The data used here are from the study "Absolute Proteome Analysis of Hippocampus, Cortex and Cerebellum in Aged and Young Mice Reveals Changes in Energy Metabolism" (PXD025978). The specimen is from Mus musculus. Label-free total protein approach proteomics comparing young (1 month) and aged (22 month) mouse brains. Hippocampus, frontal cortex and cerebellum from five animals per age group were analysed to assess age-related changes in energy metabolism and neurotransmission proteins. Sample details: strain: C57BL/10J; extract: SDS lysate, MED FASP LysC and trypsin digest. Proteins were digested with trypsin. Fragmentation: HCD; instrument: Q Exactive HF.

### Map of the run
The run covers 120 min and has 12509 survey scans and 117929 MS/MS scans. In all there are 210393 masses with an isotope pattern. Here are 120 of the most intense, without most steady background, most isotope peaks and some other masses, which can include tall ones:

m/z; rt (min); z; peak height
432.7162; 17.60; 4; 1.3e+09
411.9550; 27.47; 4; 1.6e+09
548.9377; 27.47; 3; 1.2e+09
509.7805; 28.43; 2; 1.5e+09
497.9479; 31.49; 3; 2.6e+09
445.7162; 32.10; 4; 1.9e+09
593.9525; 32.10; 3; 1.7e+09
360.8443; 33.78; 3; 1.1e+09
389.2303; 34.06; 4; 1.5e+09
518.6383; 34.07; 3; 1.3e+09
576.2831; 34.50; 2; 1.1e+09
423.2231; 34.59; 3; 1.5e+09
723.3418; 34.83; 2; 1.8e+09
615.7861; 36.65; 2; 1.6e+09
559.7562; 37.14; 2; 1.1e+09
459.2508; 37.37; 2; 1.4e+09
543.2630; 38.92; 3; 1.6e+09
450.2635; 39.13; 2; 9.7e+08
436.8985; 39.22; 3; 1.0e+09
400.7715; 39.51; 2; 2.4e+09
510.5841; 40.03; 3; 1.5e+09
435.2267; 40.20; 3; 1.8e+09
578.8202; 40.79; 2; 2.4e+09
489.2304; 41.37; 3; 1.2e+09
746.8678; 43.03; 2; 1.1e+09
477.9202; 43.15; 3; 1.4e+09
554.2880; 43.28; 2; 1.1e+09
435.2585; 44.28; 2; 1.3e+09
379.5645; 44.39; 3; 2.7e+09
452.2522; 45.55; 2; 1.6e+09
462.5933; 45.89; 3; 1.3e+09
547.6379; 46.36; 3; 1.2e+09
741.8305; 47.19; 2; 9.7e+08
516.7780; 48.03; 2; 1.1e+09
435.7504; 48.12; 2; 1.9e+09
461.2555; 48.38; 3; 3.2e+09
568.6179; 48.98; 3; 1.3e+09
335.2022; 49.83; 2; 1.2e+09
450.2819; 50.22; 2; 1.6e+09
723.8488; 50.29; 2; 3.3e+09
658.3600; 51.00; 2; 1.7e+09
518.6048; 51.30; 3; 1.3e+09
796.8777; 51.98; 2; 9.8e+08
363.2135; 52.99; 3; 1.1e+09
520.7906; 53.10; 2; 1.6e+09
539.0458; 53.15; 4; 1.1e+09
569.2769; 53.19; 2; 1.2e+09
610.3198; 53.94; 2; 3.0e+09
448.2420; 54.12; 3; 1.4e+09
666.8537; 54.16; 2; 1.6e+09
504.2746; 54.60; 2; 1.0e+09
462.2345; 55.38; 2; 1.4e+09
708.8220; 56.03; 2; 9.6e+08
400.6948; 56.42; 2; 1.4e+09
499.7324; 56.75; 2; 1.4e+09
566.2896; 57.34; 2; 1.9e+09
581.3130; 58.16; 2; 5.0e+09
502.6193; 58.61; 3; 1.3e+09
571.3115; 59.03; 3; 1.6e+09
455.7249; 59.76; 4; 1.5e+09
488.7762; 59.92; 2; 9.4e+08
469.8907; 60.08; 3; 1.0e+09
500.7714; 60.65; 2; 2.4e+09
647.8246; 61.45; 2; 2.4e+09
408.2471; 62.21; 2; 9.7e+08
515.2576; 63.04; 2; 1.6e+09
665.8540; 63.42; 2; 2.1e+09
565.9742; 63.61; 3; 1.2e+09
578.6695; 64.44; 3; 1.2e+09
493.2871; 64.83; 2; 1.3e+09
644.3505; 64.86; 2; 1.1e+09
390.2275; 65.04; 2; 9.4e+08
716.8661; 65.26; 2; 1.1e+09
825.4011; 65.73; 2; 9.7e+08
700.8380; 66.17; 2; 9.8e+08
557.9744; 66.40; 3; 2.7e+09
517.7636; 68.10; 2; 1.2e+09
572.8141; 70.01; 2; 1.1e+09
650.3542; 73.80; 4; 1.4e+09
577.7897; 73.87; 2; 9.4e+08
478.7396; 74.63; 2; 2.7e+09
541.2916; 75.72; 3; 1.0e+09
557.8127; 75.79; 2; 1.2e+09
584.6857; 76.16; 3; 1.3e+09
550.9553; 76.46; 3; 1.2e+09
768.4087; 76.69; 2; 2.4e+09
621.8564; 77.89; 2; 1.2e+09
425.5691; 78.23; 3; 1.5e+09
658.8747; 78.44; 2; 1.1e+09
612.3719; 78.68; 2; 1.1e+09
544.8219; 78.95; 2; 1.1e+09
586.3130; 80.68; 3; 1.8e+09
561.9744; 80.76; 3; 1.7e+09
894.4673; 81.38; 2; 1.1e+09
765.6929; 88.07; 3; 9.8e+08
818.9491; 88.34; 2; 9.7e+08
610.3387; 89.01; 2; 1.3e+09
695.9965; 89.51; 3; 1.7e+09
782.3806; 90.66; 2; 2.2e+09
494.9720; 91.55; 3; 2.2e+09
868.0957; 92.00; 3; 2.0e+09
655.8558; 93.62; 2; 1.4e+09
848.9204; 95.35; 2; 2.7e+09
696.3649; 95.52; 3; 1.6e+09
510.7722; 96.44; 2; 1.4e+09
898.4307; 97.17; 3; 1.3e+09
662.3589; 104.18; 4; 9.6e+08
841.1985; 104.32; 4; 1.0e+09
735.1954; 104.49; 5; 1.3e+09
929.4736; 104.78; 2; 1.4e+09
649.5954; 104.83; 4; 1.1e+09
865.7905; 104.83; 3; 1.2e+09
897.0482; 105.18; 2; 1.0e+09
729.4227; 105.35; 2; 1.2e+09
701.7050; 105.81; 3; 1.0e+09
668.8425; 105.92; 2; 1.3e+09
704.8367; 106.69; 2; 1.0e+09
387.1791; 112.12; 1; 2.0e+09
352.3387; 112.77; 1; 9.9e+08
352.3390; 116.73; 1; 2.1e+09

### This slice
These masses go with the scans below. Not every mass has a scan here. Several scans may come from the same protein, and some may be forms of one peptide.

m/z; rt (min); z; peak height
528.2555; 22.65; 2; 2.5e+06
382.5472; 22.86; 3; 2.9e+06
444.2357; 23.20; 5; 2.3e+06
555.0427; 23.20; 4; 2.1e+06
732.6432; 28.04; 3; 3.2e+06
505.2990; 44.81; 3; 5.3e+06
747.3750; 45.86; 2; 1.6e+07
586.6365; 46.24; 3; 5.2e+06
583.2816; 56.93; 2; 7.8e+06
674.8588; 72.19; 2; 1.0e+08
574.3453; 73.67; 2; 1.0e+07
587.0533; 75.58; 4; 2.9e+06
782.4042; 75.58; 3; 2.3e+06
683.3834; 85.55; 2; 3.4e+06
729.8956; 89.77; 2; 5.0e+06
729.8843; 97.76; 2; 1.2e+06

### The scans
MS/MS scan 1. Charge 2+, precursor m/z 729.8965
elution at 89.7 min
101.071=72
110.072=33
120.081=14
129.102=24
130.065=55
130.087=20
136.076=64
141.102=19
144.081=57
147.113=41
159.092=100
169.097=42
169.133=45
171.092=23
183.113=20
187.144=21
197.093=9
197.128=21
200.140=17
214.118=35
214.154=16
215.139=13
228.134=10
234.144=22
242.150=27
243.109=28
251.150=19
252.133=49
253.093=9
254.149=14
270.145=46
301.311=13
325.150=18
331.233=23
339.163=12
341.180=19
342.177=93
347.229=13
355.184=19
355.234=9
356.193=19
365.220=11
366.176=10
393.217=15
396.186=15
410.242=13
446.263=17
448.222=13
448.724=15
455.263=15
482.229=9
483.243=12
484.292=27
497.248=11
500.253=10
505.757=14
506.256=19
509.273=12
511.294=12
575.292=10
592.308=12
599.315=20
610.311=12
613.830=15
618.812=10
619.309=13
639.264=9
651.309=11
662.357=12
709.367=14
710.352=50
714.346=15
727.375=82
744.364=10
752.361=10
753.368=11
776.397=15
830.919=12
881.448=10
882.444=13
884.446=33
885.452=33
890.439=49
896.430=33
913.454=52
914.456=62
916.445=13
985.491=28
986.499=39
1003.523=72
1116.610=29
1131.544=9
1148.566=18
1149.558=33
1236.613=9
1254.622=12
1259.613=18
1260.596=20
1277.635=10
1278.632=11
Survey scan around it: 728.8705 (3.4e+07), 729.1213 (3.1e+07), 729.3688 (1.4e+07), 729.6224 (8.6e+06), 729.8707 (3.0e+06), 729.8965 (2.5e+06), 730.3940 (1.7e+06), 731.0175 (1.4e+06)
Ions assigned: 101.071 is imm(Q) | 129.102 is y1-H2O | 130.087 is y1-NH3 | 147.113 is y1 | 197.093 is b2-NH3 | 214.118 is b2 | 325.150 is b3-NH3 | 331.233 is y3 | 342.177 is b3 | 355.234 is internal-QII | 356.193 is internal-NQI | 446.263 is y4 | 455.263 is b4 | 613.830 is y11-H2O++ | 662.357 is y6 | 776.397 is y7 | 890.439 is y8 | 986.499 is y9-NH3 | 1003.523 is y9 | 1116.610 is y10
Best match: VNQIINNCIDALK isolated at M+1 - 99%

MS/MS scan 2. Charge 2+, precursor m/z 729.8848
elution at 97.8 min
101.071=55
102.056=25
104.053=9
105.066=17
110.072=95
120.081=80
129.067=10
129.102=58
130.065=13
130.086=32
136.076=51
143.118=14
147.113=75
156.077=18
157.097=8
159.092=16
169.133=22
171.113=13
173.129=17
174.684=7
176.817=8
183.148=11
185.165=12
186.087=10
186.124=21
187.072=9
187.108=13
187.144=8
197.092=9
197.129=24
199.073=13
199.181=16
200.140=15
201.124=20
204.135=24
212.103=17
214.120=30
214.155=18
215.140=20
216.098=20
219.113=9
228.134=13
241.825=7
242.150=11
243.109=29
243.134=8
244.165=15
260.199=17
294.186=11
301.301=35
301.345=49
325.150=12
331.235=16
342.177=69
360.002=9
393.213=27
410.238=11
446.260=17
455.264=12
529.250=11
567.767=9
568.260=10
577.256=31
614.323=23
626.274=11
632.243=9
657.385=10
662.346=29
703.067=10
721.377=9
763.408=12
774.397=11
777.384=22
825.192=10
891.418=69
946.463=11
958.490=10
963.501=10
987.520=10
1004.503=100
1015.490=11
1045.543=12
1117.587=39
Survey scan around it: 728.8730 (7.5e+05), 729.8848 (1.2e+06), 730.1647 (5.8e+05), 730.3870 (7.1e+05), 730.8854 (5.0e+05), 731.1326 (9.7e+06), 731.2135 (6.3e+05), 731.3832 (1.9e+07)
Ions assigned: 101.071 is imm(Q) | 129.102 is y1-H2O | 130.086 is y1-NH3 | 147.113 is y1 | 186.124 is a2 | 197.092 is b2-NH3 | 214.120 is b2 | 260.199 is y2 | 325.150 is b3-NH3 | 331.235 is y3 | 342.177 is b3 | 446.260 is y4 | 455.264 is b4 | 614.323 is y11-H2O++ | 662.346 is y6 | 721.377 is prec-NH3++ | 777.384 is y7 | 891.418 is y8 | 1004.503 is y9 | 1117.587 is y10
Best match: VNQIINN[Deamidated]CIDALK - 95%

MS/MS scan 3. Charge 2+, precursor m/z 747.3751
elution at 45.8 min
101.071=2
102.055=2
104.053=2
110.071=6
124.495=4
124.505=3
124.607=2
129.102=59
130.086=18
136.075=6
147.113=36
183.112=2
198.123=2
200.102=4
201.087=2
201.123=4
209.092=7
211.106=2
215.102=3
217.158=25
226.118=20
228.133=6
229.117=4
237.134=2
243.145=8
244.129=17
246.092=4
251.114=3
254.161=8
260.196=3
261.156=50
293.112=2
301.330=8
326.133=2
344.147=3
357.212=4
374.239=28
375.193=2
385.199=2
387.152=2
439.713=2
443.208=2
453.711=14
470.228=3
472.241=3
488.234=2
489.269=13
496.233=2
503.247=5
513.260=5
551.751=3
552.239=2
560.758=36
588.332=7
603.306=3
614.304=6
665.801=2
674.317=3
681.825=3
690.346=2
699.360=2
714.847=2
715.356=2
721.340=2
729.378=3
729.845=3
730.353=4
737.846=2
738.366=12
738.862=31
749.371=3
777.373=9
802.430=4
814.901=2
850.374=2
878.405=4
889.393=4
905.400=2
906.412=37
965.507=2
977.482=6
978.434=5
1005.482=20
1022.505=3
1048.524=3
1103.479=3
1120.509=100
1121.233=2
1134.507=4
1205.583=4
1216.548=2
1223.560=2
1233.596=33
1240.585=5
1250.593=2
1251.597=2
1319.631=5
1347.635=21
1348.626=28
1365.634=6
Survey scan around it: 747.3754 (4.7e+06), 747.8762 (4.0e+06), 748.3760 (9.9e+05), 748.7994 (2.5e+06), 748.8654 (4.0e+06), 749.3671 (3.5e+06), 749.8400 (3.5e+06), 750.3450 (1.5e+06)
Ions assigned: none made
Best match: unknown

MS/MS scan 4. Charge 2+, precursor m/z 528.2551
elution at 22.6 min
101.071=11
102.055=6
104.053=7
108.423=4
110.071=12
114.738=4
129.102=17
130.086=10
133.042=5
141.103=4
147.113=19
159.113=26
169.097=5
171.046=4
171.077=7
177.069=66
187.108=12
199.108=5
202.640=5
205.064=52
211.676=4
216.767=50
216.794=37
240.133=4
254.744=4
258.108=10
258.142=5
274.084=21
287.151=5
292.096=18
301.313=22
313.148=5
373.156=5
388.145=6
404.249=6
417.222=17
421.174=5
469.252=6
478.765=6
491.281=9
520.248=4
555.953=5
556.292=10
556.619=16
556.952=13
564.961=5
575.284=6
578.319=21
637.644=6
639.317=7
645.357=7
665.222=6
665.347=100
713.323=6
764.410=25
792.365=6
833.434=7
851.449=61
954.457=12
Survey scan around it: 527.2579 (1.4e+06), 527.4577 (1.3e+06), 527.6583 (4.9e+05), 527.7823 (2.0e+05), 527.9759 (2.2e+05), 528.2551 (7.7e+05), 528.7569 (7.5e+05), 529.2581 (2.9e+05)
Ions assigned: 129.102 is y1-H2O | 130.086 is y1-NH3 | 147.113 is y1 | 159.113 is internal-SV-CO | 169.097 is internal-SV-H2O | 177.069 is a2 | 187.108 is internal-SV | 205.064 is b2 | 274.084 is b3-H2O | 292.096 is b3 | 373.156 is b4-H2O | 404.249 is y4 | 417.222 is y9-H2O++ | 491.281 is y5 | 578.319 is y6 | 665.347 is y7 | 764.410 is y8 | 833.434 is y9-H2O | 851.449 is y9 | 954.457 is y10
Best match: TCSVSSSGSIK - 99%

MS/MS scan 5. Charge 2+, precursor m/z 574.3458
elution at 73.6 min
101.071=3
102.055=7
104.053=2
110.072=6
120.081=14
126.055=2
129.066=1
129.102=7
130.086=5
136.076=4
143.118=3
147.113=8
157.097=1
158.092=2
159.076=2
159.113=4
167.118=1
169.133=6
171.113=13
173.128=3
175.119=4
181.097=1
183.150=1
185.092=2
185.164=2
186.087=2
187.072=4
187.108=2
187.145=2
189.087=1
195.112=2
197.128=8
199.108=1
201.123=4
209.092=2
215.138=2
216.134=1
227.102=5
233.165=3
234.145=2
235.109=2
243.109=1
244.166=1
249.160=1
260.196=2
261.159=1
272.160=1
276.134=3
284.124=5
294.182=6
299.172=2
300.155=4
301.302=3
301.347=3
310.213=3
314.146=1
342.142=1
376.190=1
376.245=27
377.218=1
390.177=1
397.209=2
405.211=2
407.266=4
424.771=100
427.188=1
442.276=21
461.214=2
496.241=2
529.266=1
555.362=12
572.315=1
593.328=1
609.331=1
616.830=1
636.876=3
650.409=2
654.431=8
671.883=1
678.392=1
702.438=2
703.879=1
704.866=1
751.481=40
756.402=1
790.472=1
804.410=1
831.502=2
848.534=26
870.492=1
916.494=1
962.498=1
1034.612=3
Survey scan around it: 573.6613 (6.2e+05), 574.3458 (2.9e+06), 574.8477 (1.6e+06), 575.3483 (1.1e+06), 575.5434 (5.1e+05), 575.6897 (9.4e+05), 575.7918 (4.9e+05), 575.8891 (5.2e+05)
Ions assigned: 102.055 is imm(E) | 143.118 is a2 | 158.092 is y1-NH3 | 159.076 is internal-GE-CO | 167.118 is internal-PP-CO | 169.133 is internal-PV-CO | 171.113 is b2 | 175.119 is y1 | 187.072 is internal-GE | 195.112 is internal-PP | 197.128 is internal-PV | 199.108 is internal-EP-CO | 209.092 is internal-EP-H2O | 227.102 is internal-EP | 272.160 is a3 | 284.124 is internal-GEP | 294.182 is internal-PPV | 300.155 is b3 | 310.213 is internal-PVL | 376.245 is y7++ | 397.209 is b4 | 407.266 is internal-PPVL | 424.771 is y8++ | 442.276 is y4 | 555.362 is y5 | 593.328 is b6 | 654.431 is y6 | 751.481 is y7 | 831.502 is y8-NH3 | 848.534 is y8
Best match: LGEPPVLPVAR - 99%

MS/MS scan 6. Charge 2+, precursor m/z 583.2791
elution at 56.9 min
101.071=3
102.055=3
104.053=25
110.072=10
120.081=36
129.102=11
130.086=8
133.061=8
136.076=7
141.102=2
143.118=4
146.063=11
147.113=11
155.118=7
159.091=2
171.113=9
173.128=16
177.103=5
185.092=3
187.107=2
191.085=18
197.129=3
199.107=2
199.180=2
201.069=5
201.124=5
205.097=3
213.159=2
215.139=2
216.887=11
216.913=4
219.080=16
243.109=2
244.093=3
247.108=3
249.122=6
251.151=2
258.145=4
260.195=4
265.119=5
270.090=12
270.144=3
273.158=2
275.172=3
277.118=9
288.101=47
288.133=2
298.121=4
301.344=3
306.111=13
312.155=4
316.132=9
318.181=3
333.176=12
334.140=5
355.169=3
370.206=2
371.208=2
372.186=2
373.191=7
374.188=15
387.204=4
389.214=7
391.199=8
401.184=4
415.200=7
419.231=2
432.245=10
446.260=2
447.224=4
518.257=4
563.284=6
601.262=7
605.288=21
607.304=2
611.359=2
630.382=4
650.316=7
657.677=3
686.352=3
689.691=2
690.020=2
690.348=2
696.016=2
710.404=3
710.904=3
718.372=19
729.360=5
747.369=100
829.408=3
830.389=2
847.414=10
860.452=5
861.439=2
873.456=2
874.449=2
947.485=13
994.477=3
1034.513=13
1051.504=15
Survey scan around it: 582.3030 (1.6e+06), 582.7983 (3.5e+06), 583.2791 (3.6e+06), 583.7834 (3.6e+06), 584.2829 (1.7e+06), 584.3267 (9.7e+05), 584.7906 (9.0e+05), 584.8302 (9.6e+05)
Ions assigned: 102.055 is imm(E) | 104.053 is imm(M) | 129.102 is y1-H2O | 130.086 is y1-NH3 | 147.113 is y1 | 173.128 is internal-SI-CO | 185.092 is internal-PS | 191.085 is a2 | 201.069 is b2-H2O | 201.124 is internal-SI | 219.080 is b2 | 258.145 is y2-H2O | 288.101 is b3-H2O | 298.121 is internal-PSM-H2O | 306.111 is b3 | 316.132 is internal-PSM | 333.176 is y3 | 374.188 is y7++ | 401.184 is b4-H2O | 415.200 is internal-PSMV | 432.245 is y4 | 563.284 is y5 | 601.262 is internal-PSMVGE | 650.316 is y6 | 729.360 is y7-H2O | 747.369 is y7 | 860.452 is y8 | 947.485 is y9 | 1034.513 is y10
Best match: MSSIPSMVGEK - 90%
Probable second peptide in the scan: IGFEISENQK (2+, m/z 582.80): 171.113 is b2 | 275.172 is y2 | 318.181 is b3 | 389.214 is y3 | 447.224 is b4 | 518.257 is y4 | 605.288 is y5 | 718.372 is y6 | 847.414 is y7 | 994.477 is y8 | 1051.504 is y9

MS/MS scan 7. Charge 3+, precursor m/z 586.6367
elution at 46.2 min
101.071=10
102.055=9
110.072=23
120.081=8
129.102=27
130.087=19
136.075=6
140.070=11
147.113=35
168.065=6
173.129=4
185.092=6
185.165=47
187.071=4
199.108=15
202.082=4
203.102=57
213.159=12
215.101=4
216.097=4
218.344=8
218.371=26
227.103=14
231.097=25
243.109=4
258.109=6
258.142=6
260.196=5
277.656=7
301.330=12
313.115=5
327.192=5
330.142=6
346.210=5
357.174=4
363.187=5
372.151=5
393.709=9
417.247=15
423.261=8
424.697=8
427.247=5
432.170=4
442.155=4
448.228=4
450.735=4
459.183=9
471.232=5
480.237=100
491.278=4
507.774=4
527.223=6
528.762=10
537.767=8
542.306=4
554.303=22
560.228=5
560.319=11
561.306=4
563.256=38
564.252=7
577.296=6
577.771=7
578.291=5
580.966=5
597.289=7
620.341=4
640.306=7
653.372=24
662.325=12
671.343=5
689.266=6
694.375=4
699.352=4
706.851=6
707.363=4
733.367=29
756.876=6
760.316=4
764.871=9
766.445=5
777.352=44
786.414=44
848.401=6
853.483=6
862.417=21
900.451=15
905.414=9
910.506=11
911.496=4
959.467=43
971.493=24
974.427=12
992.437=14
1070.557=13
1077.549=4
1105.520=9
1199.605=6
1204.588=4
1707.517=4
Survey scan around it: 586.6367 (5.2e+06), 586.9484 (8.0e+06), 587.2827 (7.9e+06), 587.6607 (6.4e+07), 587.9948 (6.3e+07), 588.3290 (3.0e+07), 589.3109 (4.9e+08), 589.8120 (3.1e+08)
Ions assigned: 101.071 is imm(Q) | 110.072 is imm(H) | 129.102 is y1-H2O | 130.087 is y1-NH3 | 136.075 is imm(Y) | 147.113 is y1 | 216.097 is internal-AGS | 258.142 is y2-NH3 | 277.656 is y5++ | 327.192 is y6++ | 346.210 is y3 | 417.247 is y4 | 424.697 is b8++ | 427.247 is y8++ | 448.228 is b4 | 491.278 is y10++ | 554.303 is y5 | 563.256 is b5 | 580.966 is prec-NH3+++ | 653.372 is y6 | 662.325 is b6 | 671.343 is b13++ | 706.851 is b14++ | 733.367 is b15-H2O++ | 760.316 is b7-NH3 | 766.445 is y7 | 777.352 is b7 | 848.401 is b8 | 853.483 is y8 | 905.414 is b9 | 910.506 is y9 | 974.427 is b10-H2O | 992.437 is b10 | 1105.520 is b11 | 1204.588 is b12
Best match: RYGADVDAGSIVHAAQK - 99%

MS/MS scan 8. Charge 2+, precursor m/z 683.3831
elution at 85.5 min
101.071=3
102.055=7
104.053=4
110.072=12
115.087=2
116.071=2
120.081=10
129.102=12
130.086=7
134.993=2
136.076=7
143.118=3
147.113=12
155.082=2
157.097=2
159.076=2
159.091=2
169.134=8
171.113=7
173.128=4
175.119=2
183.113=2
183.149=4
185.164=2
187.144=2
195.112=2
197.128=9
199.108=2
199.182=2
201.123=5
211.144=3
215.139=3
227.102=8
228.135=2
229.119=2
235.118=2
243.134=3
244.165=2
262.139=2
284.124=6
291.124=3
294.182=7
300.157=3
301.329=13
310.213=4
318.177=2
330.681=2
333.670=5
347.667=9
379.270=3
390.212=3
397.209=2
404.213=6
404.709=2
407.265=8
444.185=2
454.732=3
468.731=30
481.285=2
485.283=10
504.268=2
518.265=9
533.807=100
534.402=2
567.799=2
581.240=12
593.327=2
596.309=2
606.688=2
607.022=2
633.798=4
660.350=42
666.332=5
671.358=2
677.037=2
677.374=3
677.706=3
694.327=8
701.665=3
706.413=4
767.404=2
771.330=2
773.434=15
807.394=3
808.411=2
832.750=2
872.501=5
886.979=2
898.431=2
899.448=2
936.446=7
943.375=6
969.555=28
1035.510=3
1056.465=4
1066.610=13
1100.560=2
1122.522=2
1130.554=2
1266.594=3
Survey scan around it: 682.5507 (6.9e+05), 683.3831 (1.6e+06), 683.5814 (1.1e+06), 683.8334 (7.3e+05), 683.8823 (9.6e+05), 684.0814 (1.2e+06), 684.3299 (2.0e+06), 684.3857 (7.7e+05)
Relative to scan 5, this peptide measures about 218.07 Da heavier. Recurring here: that scan's b2, b3, b4 and b6. Moved by the same mass, divided by the ion's charge: that scan's y4 to 660.350 (y6 here), y5 to 773.434 (y7 here), y6 to 872.501 (y8 here), y7 to 969.555 (y9 here), y7++ to 485.283 (y9++ here).
Ions assigned: 102.055 is imm(E) | 104.053 is imm(M) | 143.118 is a2 | 171.113 is b2 | 284.124 is internal-GEP | 294.182 is internal-PPV | 300.157 is b3 | 310.213 is internal-PVL | 330.681 is y6++ | 397.209 is b4 | 407.265 is internal-PPVL | 485.283 is y9++ | 533.807 is y10++ | 593.327 is b6 | 660.350 is y6 | 706.413 is b7 | 773.434 is y7 | 872.501 is y8 | 969.555 is y9 | 1066.610 is y10
Best match: LGEPPVLPVARMS - 99%

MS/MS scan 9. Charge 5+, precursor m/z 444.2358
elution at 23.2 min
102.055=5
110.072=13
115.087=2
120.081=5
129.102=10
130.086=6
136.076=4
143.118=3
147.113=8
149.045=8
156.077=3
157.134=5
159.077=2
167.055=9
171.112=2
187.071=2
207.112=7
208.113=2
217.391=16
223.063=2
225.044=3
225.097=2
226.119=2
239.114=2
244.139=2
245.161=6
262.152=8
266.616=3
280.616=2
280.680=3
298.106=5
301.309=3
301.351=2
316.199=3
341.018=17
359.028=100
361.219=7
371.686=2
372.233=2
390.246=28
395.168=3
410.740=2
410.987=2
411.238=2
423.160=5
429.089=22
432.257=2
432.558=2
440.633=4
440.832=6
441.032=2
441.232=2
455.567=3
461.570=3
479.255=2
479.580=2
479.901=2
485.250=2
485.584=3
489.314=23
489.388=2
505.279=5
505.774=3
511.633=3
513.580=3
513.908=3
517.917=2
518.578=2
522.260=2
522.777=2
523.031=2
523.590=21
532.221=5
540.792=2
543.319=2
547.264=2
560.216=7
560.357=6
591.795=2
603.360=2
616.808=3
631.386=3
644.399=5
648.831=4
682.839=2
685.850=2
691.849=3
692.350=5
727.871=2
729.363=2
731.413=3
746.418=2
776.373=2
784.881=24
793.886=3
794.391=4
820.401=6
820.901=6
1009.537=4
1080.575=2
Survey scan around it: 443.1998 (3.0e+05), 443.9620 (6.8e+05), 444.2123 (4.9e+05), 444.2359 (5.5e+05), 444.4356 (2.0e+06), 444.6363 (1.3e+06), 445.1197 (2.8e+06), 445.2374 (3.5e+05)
Ions assigned: 102.055 is a1 | 110.072 is imm(H) | 129.102 is y1-H2O | 130.086 is y1-NH3 | 147.113 is y1 | 245.161 is y4++ | 280.616 is b5-H2O++ | 280.680 is y5++ | 316.199 is y6++ | 372.233 is y3-H2O | 390.246 is y3 | 423.160 is b4-H2O | 440.633 is prec-H2O^5 | 440.832 is prec-NH3^5 | 441.032 is prec-NH3^5 isotope | 441.232 is prec-NH3^5 2nd isotope | 489.314 is y4 | 543.319 is y5-NH3 | 560.216 is b5-H2O | 560.357 is y5 | 591.795 is b10-H2O++ | 631.386 is y6 | 648.831 is b11-NH3++ | 691.849 is b12-H2O++ | 692.350 is b12-NH3++ | 746.418 is y7 | 784.881 is b14-H2O++ | 793.886 is b14++ | 794.391 is b14++ isotope | 820.401 is b15-H2O++ | 820.901 is b15-NH3++
Best match: ESSHHPLQRQLSADAAVSRK - 90%

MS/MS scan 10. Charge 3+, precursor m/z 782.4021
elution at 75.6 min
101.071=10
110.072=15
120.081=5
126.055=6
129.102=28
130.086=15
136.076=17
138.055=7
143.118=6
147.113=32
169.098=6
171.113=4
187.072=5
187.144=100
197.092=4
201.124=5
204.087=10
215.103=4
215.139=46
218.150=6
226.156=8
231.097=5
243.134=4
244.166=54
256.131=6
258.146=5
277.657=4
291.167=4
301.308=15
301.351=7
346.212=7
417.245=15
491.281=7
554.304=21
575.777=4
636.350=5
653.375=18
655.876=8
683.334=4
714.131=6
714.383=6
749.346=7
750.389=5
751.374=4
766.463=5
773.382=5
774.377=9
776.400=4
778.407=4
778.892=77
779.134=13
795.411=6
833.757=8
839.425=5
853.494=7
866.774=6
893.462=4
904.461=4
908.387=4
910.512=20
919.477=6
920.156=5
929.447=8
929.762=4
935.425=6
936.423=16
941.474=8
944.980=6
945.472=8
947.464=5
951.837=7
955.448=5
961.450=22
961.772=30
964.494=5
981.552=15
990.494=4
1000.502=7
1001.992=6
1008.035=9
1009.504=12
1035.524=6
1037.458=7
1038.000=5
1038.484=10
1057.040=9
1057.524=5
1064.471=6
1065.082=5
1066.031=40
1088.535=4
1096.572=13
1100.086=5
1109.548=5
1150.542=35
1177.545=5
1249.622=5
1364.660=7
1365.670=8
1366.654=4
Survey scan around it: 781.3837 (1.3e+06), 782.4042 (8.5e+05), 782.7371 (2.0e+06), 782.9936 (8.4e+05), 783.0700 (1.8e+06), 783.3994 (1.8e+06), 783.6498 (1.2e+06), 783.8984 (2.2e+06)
Relative to scan 7, this peptide measures about 587.30 Da heavier. The peaks in common include scan 7's y4, y5, y5++, y6, y7, y8, y9 and y10++. Shifted by that mass, divided by the ion's charge: that scan's b4 to 1035.524 (b9 here), b5 to 1150.542 (b10 here), b6 to 1249.622 (b11 here), b7 to 1364.660 (b12 here), b14++ to 1000.502 (b19++ here).
Ions assigned: 101.071 is imm(Q) | 110.072 is imm(H) | 129.102 is y1-H2O | 130.086 is y1-NH3 | 136.076 is imm(Y) | 147.113 is y1 | 187.072 is internal-AD | 187.144 is a2 | 201.124 is internal-SI | 215.103 is internal-DV | 215.139 is b2 | 243.134 is internal-LE | 258.146 is y2-NH3 | 277.657 is y5++ | 346.212 is y3 | 417.245 is y4 | 491.281 is y10++ | 554.304 is y5 | 575.777 is b10++ | 636.350 is y6-NH3 | 653.375 is y6 | 766.463 is y7 | 776.400 is prec-H2O+++ | 853.494 is y8 | 910.512 is y9 | 944.980 is y18++ | 947.464 is b8-NH3 | 964.494 is b8 | 981.552 is y10 | 1000.502 is b19++ | 1009.504 is y19++ | 1035.524 is b9 | 1057.040 is y20-H2O++ | 1057.524 is y20-NH3++ | 1066.031 is y20++ | 1096.572 is y11 | 1150.542 is b10 | 1249.622 is b11 | 1364.660 is b12 | 1365.670 is b12 isotope
Best match: TILEMRYGADVDAGSIVHAAQK - 99%

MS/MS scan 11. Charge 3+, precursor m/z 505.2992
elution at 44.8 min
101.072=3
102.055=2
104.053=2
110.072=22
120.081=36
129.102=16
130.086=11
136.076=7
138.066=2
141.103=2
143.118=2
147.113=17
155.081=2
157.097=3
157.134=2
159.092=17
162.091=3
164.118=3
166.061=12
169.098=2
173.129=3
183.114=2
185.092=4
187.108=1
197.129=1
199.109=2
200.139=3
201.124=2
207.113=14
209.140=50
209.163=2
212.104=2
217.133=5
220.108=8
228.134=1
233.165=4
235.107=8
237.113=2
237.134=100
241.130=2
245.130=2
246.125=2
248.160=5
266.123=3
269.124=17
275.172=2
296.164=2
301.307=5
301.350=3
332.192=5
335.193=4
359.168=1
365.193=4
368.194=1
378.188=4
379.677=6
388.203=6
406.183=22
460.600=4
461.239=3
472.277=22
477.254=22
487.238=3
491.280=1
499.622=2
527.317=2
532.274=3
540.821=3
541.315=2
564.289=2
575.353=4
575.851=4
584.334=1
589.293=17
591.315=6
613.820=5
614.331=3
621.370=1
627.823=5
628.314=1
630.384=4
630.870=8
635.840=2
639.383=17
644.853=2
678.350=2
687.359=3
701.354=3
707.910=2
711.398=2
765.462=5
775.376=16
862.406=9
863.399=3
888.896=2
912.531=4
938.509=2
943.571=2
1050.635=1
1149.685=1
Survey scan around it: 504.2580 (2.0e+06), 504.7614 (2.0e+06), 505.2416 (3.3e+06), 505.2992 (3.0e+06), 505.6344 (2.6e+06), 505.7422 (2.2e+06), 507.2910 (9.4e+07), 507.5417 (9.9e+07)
Ions assigned: 101.072 is imm(Q) | 110.072 is imm(H) | 129.102 is y1-H2O | 130.086 is y1-NH3 | 136.076 is imm(Y) | 147.113 is y1 | 169.098 is internal-VS-H2O | 187.108 is internal-VS | 200.139 is internal-QV-CO | 209.140 is a2 | 228.134 is internal-QV | 237.134 is b2 | 248.160 is y2 | 266.123 is internal-HQ | 335.193 is y3 | 365.193 is b3 | 472.277 is y12+++ | 499.622 is prec-NH3+++ | 540.821 is b9++ | 575.353 is y10++ | 575.851 is y10++ isotope | 630.870 is y11-NH3++ | 639.383 is y11++ | 707.910 is y12++ | 1050.635 is y9
Best match: VHQVLYRALVSTK - 99%

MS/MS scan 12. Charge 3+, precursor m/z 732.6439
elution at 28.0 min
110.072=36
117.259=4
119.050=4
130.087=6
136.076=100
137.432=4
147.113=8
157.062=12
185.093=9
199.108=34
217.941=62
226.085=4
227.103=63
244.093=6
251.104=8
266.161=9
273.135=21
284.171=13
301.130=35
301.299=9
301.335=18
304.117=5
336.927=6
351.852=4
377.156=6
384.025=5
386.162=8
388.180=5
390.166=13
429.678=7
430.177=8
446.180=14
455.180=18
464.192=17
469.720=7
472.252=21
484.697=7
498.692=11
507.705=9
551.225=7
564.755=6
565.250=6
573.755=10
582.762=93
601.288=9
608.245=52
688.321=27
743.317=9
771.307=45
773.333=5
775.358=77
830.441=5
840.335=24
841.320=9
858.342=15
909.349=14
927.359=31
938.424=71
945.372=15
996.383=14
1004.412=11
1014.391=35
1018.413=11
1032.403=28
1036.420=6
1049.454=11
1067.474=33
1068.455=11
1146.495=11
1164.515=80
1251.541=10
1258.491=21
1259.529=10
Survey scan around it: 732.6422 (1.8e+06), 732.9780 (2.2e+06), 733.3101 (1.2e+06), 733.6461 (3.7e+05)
Ions assigned: 110.072 is imm(H) | 130.087 is y1-NH3 | 136.076 is imm(Y) | 147.113 is y1 | 185.093 is internal-SP | 199.108 is internal-PE-CO | 227.103 is internal-PE | 251.104 is internal-YS | 266.161 is y2-H2O | 273.135 is a2 | 284.171 is y2 | 301.130 is b2 | 377.156 is b6-H2O++ | 386.162 is b6++ | 388.180 is y7++ | 390.166 is internal-PEY | 429.678 is b7++ | 430.177 is b7++ isotope | 446.180 is b3-H2O | 464.192 is b3 | 469.720 is y8++ | 472.252 is y4 | 507.705 is b9-H2O++ | 551.225 is b4 | 573.755 is y10-H2O++ | 582.762 is y10++ | 601.288 is y5 | 608.245 is b5 | 688.321 is y6 | 743.317 is a6 | 771.307 is b6 | 775.358 is y7 | 840.335 is b7-H2O | 858.342 is b7 | 927.359 is b8-H2O | 938.424 is y8 | 945.372 is b8 | 1004.412 is a9 | 1014.391 is b9-H2O | 1032.403 is b9 | 1049.454 is y9-H2O | 1067.474 is y9 | 1146.495 is y10-H2O | 1164.515 is y10 | 1251.541 is y11 | 1258.491 is b11
Best match: HYYSGYSSSPEYSSESTHK - 99%

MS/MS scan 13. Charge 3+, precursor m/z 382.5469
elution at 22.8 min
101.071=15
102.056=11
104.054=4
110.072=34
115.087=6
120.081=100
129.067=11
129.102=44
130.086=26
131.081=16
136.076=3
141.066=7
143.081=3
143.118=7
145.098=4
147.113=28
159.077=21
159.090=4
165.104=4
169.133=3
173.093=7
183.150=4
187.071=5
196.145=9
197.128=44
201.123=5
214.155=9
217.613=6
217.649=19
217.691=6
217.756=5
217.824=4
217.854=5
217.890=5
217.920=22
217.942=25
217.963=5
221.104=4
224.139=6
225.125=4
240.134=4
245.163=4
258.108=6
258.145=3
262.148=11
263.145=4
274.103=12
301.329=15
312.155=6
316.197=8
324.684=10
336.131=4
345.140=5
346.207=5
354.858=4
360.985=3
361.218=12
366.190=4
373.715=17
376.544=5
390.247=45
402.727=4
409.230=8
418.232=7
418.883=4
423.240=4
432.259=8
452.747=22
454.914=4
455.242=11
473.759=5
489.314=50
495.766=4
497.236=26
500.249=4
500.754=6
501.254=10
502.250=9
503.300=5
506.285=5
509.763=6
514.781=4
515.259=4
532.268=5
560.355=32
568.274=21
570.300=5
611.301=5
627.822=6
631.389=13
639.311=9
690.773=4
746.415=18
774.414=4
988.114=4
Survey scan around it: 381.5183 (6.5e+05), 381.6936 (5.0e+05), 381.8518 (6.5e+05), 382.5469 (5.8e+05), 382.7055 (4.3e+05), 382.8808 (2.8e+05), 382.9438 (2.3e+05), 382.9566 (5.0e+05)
Compared with scan 9, this peptide measures about 1071.52 Da lighter. Recurring here: scan 9's y1, y3, y4, y4++, y5, y6, y6++ and y7.
Ions assigned: 101.071 is a1 | 129.102 is y1-H2O | 130.086 is y1-NH3 | 147.113 is y1 | 214.155 is a2 | 224.139 is b2-H2O | 225.125 is b2-NH3 | 240.134 is internal-AVS-H2O | 245.163 is y4++ | 258.108 is internal-ADA | 258.145 is internal-AVS | 274.103 is internal-SAD | 312.155 is b3-NH3 | 316.197 is y6++ | 345.140 is internal-SADA | 373.715 is y7++ | 376.544 is prec-H2O+++ | 390.247 is y3 | 409.230 is y8++ | 452.747 is y9++ | 489.314 is y4 | 497.236 is b5-H2O | 560.355 is y5 | 568.274 is b6-H2O | 631.389 is y6 | 639.311 is b7-H2O | 746.415 is y7
Best match: QLSADAAVSRK - 99%

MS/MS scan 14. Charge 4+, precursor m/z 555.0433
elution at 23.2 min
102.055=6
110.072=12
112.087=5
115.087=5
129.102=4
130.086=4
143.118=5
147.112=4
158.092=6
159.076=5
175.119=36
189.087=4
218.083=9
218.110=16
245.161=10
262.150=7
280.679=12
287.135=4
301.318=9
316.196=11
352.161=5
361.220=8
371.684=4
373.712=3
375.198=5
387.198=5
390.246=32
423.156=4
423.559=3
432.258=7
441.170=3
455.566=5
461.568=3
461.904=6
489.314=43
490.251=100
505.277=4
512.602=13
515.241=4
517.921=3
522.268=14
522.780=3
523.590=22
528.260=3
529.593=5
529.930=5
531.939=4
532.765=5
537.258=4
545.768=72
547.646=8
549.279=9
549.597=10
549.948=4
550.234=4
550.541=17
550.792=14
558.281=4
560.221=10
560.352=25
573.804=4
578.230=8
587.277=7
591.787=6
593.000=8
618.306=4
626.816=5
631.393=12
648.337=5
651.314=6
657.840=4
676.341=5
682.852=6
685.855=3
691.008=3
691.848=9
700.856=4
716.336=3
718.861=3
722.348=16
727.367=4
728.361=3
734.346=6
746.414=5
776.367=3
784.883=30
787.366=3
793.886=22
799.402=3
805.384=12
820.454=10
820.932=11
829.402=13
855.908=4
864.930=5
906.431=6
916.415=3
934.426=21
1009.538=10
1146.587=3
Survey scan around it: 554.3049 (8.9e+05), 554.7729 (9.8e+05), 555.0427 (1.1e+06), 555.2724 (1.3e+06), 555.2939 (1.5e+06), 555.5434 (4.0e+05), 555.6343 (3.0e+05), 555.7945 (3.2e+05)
The same neutral mass as scan 9, at another charge and at about the same time. Recurring here: scan 9's y3, y4, y4++, y5, y5++, y6, y6++ and y7.
Ions assigned: 102.055 is a1 | 110.072 is imm(H) | 112.087 is imm(R-NH3) | 129.102 is y1-H2O | 130.086 is y1-NH3 | 147.112 is y1 | 189.087 is a2 | 245.161 is y4++ | 280.679 is y5++ | 316.196 is y6++ | 373.712 is y7++ | 390.246 is y3 | 423.156 is b4-H2O | 441.170 is b4 | 489.314 is y4 | 522.780 is y19++++ | 528.260 is b9-NH3++ | 529.593 is b14+++ | 529.930 is b14+++ isotope | 550.234 is a5 | 550.541 is prec-H2O++++ | 550.792 is prec-NH3++++ | 560.221 is b5-H2O | 560.352 is y5 | 578.230 is b5 | 591.787 is b10-H2O++ | 593.000 is y16+++ | 631.393 is y6 | 648.337 is b11-H2O++ | 691.008 is b19+++ | 691.848 is b12-H2O++ | 700.856 is b12++ | 727.367 is b13-H2O++ | 746.414 is y7 | 784.883 is b14-H2O++ | 793.886 is b14++ | 820.454 is y15++ | 829.402 is b15++ | 855.908 is b16-H2O++ | 864.930 is b16++ | 916.415 is b8
Best match: ESSHHPLQRQLSADAAVSRK - 99%

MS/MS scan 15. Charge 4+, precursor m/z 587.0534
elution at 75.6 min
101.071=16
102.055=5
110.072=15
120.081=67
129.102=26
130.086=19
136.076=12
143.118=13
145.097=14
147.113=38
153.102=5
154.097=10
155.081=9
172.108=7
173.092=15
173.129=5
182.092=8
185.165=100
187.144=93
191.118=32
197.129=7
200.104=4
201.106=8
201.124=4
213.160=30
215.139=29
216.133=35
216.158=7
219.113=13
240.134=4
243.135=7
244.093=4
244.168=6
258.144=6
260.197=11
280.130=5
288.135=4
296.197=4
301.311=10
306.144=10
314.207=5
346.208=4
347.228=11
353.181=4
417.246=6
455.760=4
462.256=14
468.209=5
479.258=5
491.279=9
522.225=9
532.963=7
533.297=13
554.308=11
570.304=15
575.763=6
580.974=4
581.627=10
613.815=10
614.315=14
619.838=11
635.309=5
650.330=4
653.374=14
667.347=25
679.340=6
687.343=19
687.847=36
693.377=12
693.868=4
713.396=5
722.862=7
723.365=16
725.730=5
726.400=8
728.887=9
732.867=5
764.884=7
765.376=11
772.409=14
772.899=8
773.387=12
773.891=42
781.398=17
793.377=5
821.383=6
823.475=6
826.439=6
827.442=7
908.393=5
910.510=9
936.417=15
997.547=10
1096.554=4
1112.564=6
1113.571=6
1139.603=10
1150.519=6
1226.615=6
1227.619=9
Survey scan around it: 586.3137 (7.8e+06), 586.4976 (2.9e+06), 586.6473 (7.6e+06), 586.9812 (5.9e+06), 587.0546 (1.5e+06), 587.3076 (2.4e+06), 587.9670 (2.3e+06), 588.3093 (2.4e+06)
The same neutral mass as scan 10, at another charge and at about the same time. The peaks in common include that scan's b2, y1, y3, y4, y5, y6, y9 and y10++.
Ions assigned: 101.071 is imm(Q) | 102.055 is imm(E) | 110.072 is imm(H) | 129.102 is y1-H2O | 130.086 is y1-NH3 | 136.076 is imm(Y) | 147.113 is y1 | 187.144 is a2 | 197.129 is b2-H2O | 215.139 is b2 | 244.093 is internal-GAD | 258.144 is y2-NH3 | 346.208 is y3 | 417.246 is y4 | 455.760 is y9++ | 491.279 is y10++ | 554.308 is y5 | 653.374 is y6 | 726.400 is b6-H2O | 910.510 is y9 | 1113.571 is y21-H2O++
Best match: TILEMRYGADVDAGSIVHAAQK - 90%
Probable second peptide in the scan: VITAFNDGLNHLDSLK (3+, m/z 586.31): 213.160 is b2 | 260.197 is y2 | 314.207 is b3 | 347.228 is y3 | 462.256 is y4 | 826.439 is y7

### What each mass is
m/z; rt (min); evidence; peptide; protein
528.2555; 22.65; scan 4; TCSVSSSGSIK; Elfn2
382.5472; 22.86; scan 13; QLSADAAVSRK; Elfn2
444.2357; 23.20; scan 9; ESSHHPLQRQLSADAAVSRK; Elfn2
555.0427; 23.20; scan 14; ESSHHPLQRQLSADAAVSRK; Elfn2
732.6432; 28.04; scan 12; HYYSGYSSSPEYSSESTHK; Elfn2
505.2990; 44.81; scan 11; VHQVLYRALVSTK; Tst
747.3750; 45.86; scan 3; unknown; -
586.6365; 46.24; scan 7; RYGADVDAGSIVHAAQK; Elfn2
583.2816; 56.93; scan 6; MSSIPSMVGEK; Elfn2
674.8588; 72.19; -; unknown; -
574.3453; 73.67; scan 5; LGEPPVLPVAR; Elfn2
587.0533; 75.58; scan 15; TILEMRYGADVDAGSIVHAAQK; Elfn2
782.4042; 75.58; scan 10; TILEMRYGADVDAGSIVHAAQK; Elfn2
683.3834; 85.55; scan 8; LGEPPVLPVARMS; Elfn2
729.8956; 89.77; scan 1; VNQIINNCIDALK isolated at M+1; Elfn2 (or a close relative)
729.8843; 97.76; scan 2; VNQIINN[Deamidated]CIDALK; Elfn2 (or a close relative)

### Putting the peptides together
- Scans 1, 2, 4, 5, 6, 7, 8, 9, 10, 12, 13, 14 and 15: 10 peptides of Protein phosphatase 1 regulatory subunit 29 (Elfn2, Q68FM6). These scans cover residues 437-480, 544-556, 611-641 and 753-771 of its 823 residues. 1 of the peptides could also come from a close relative.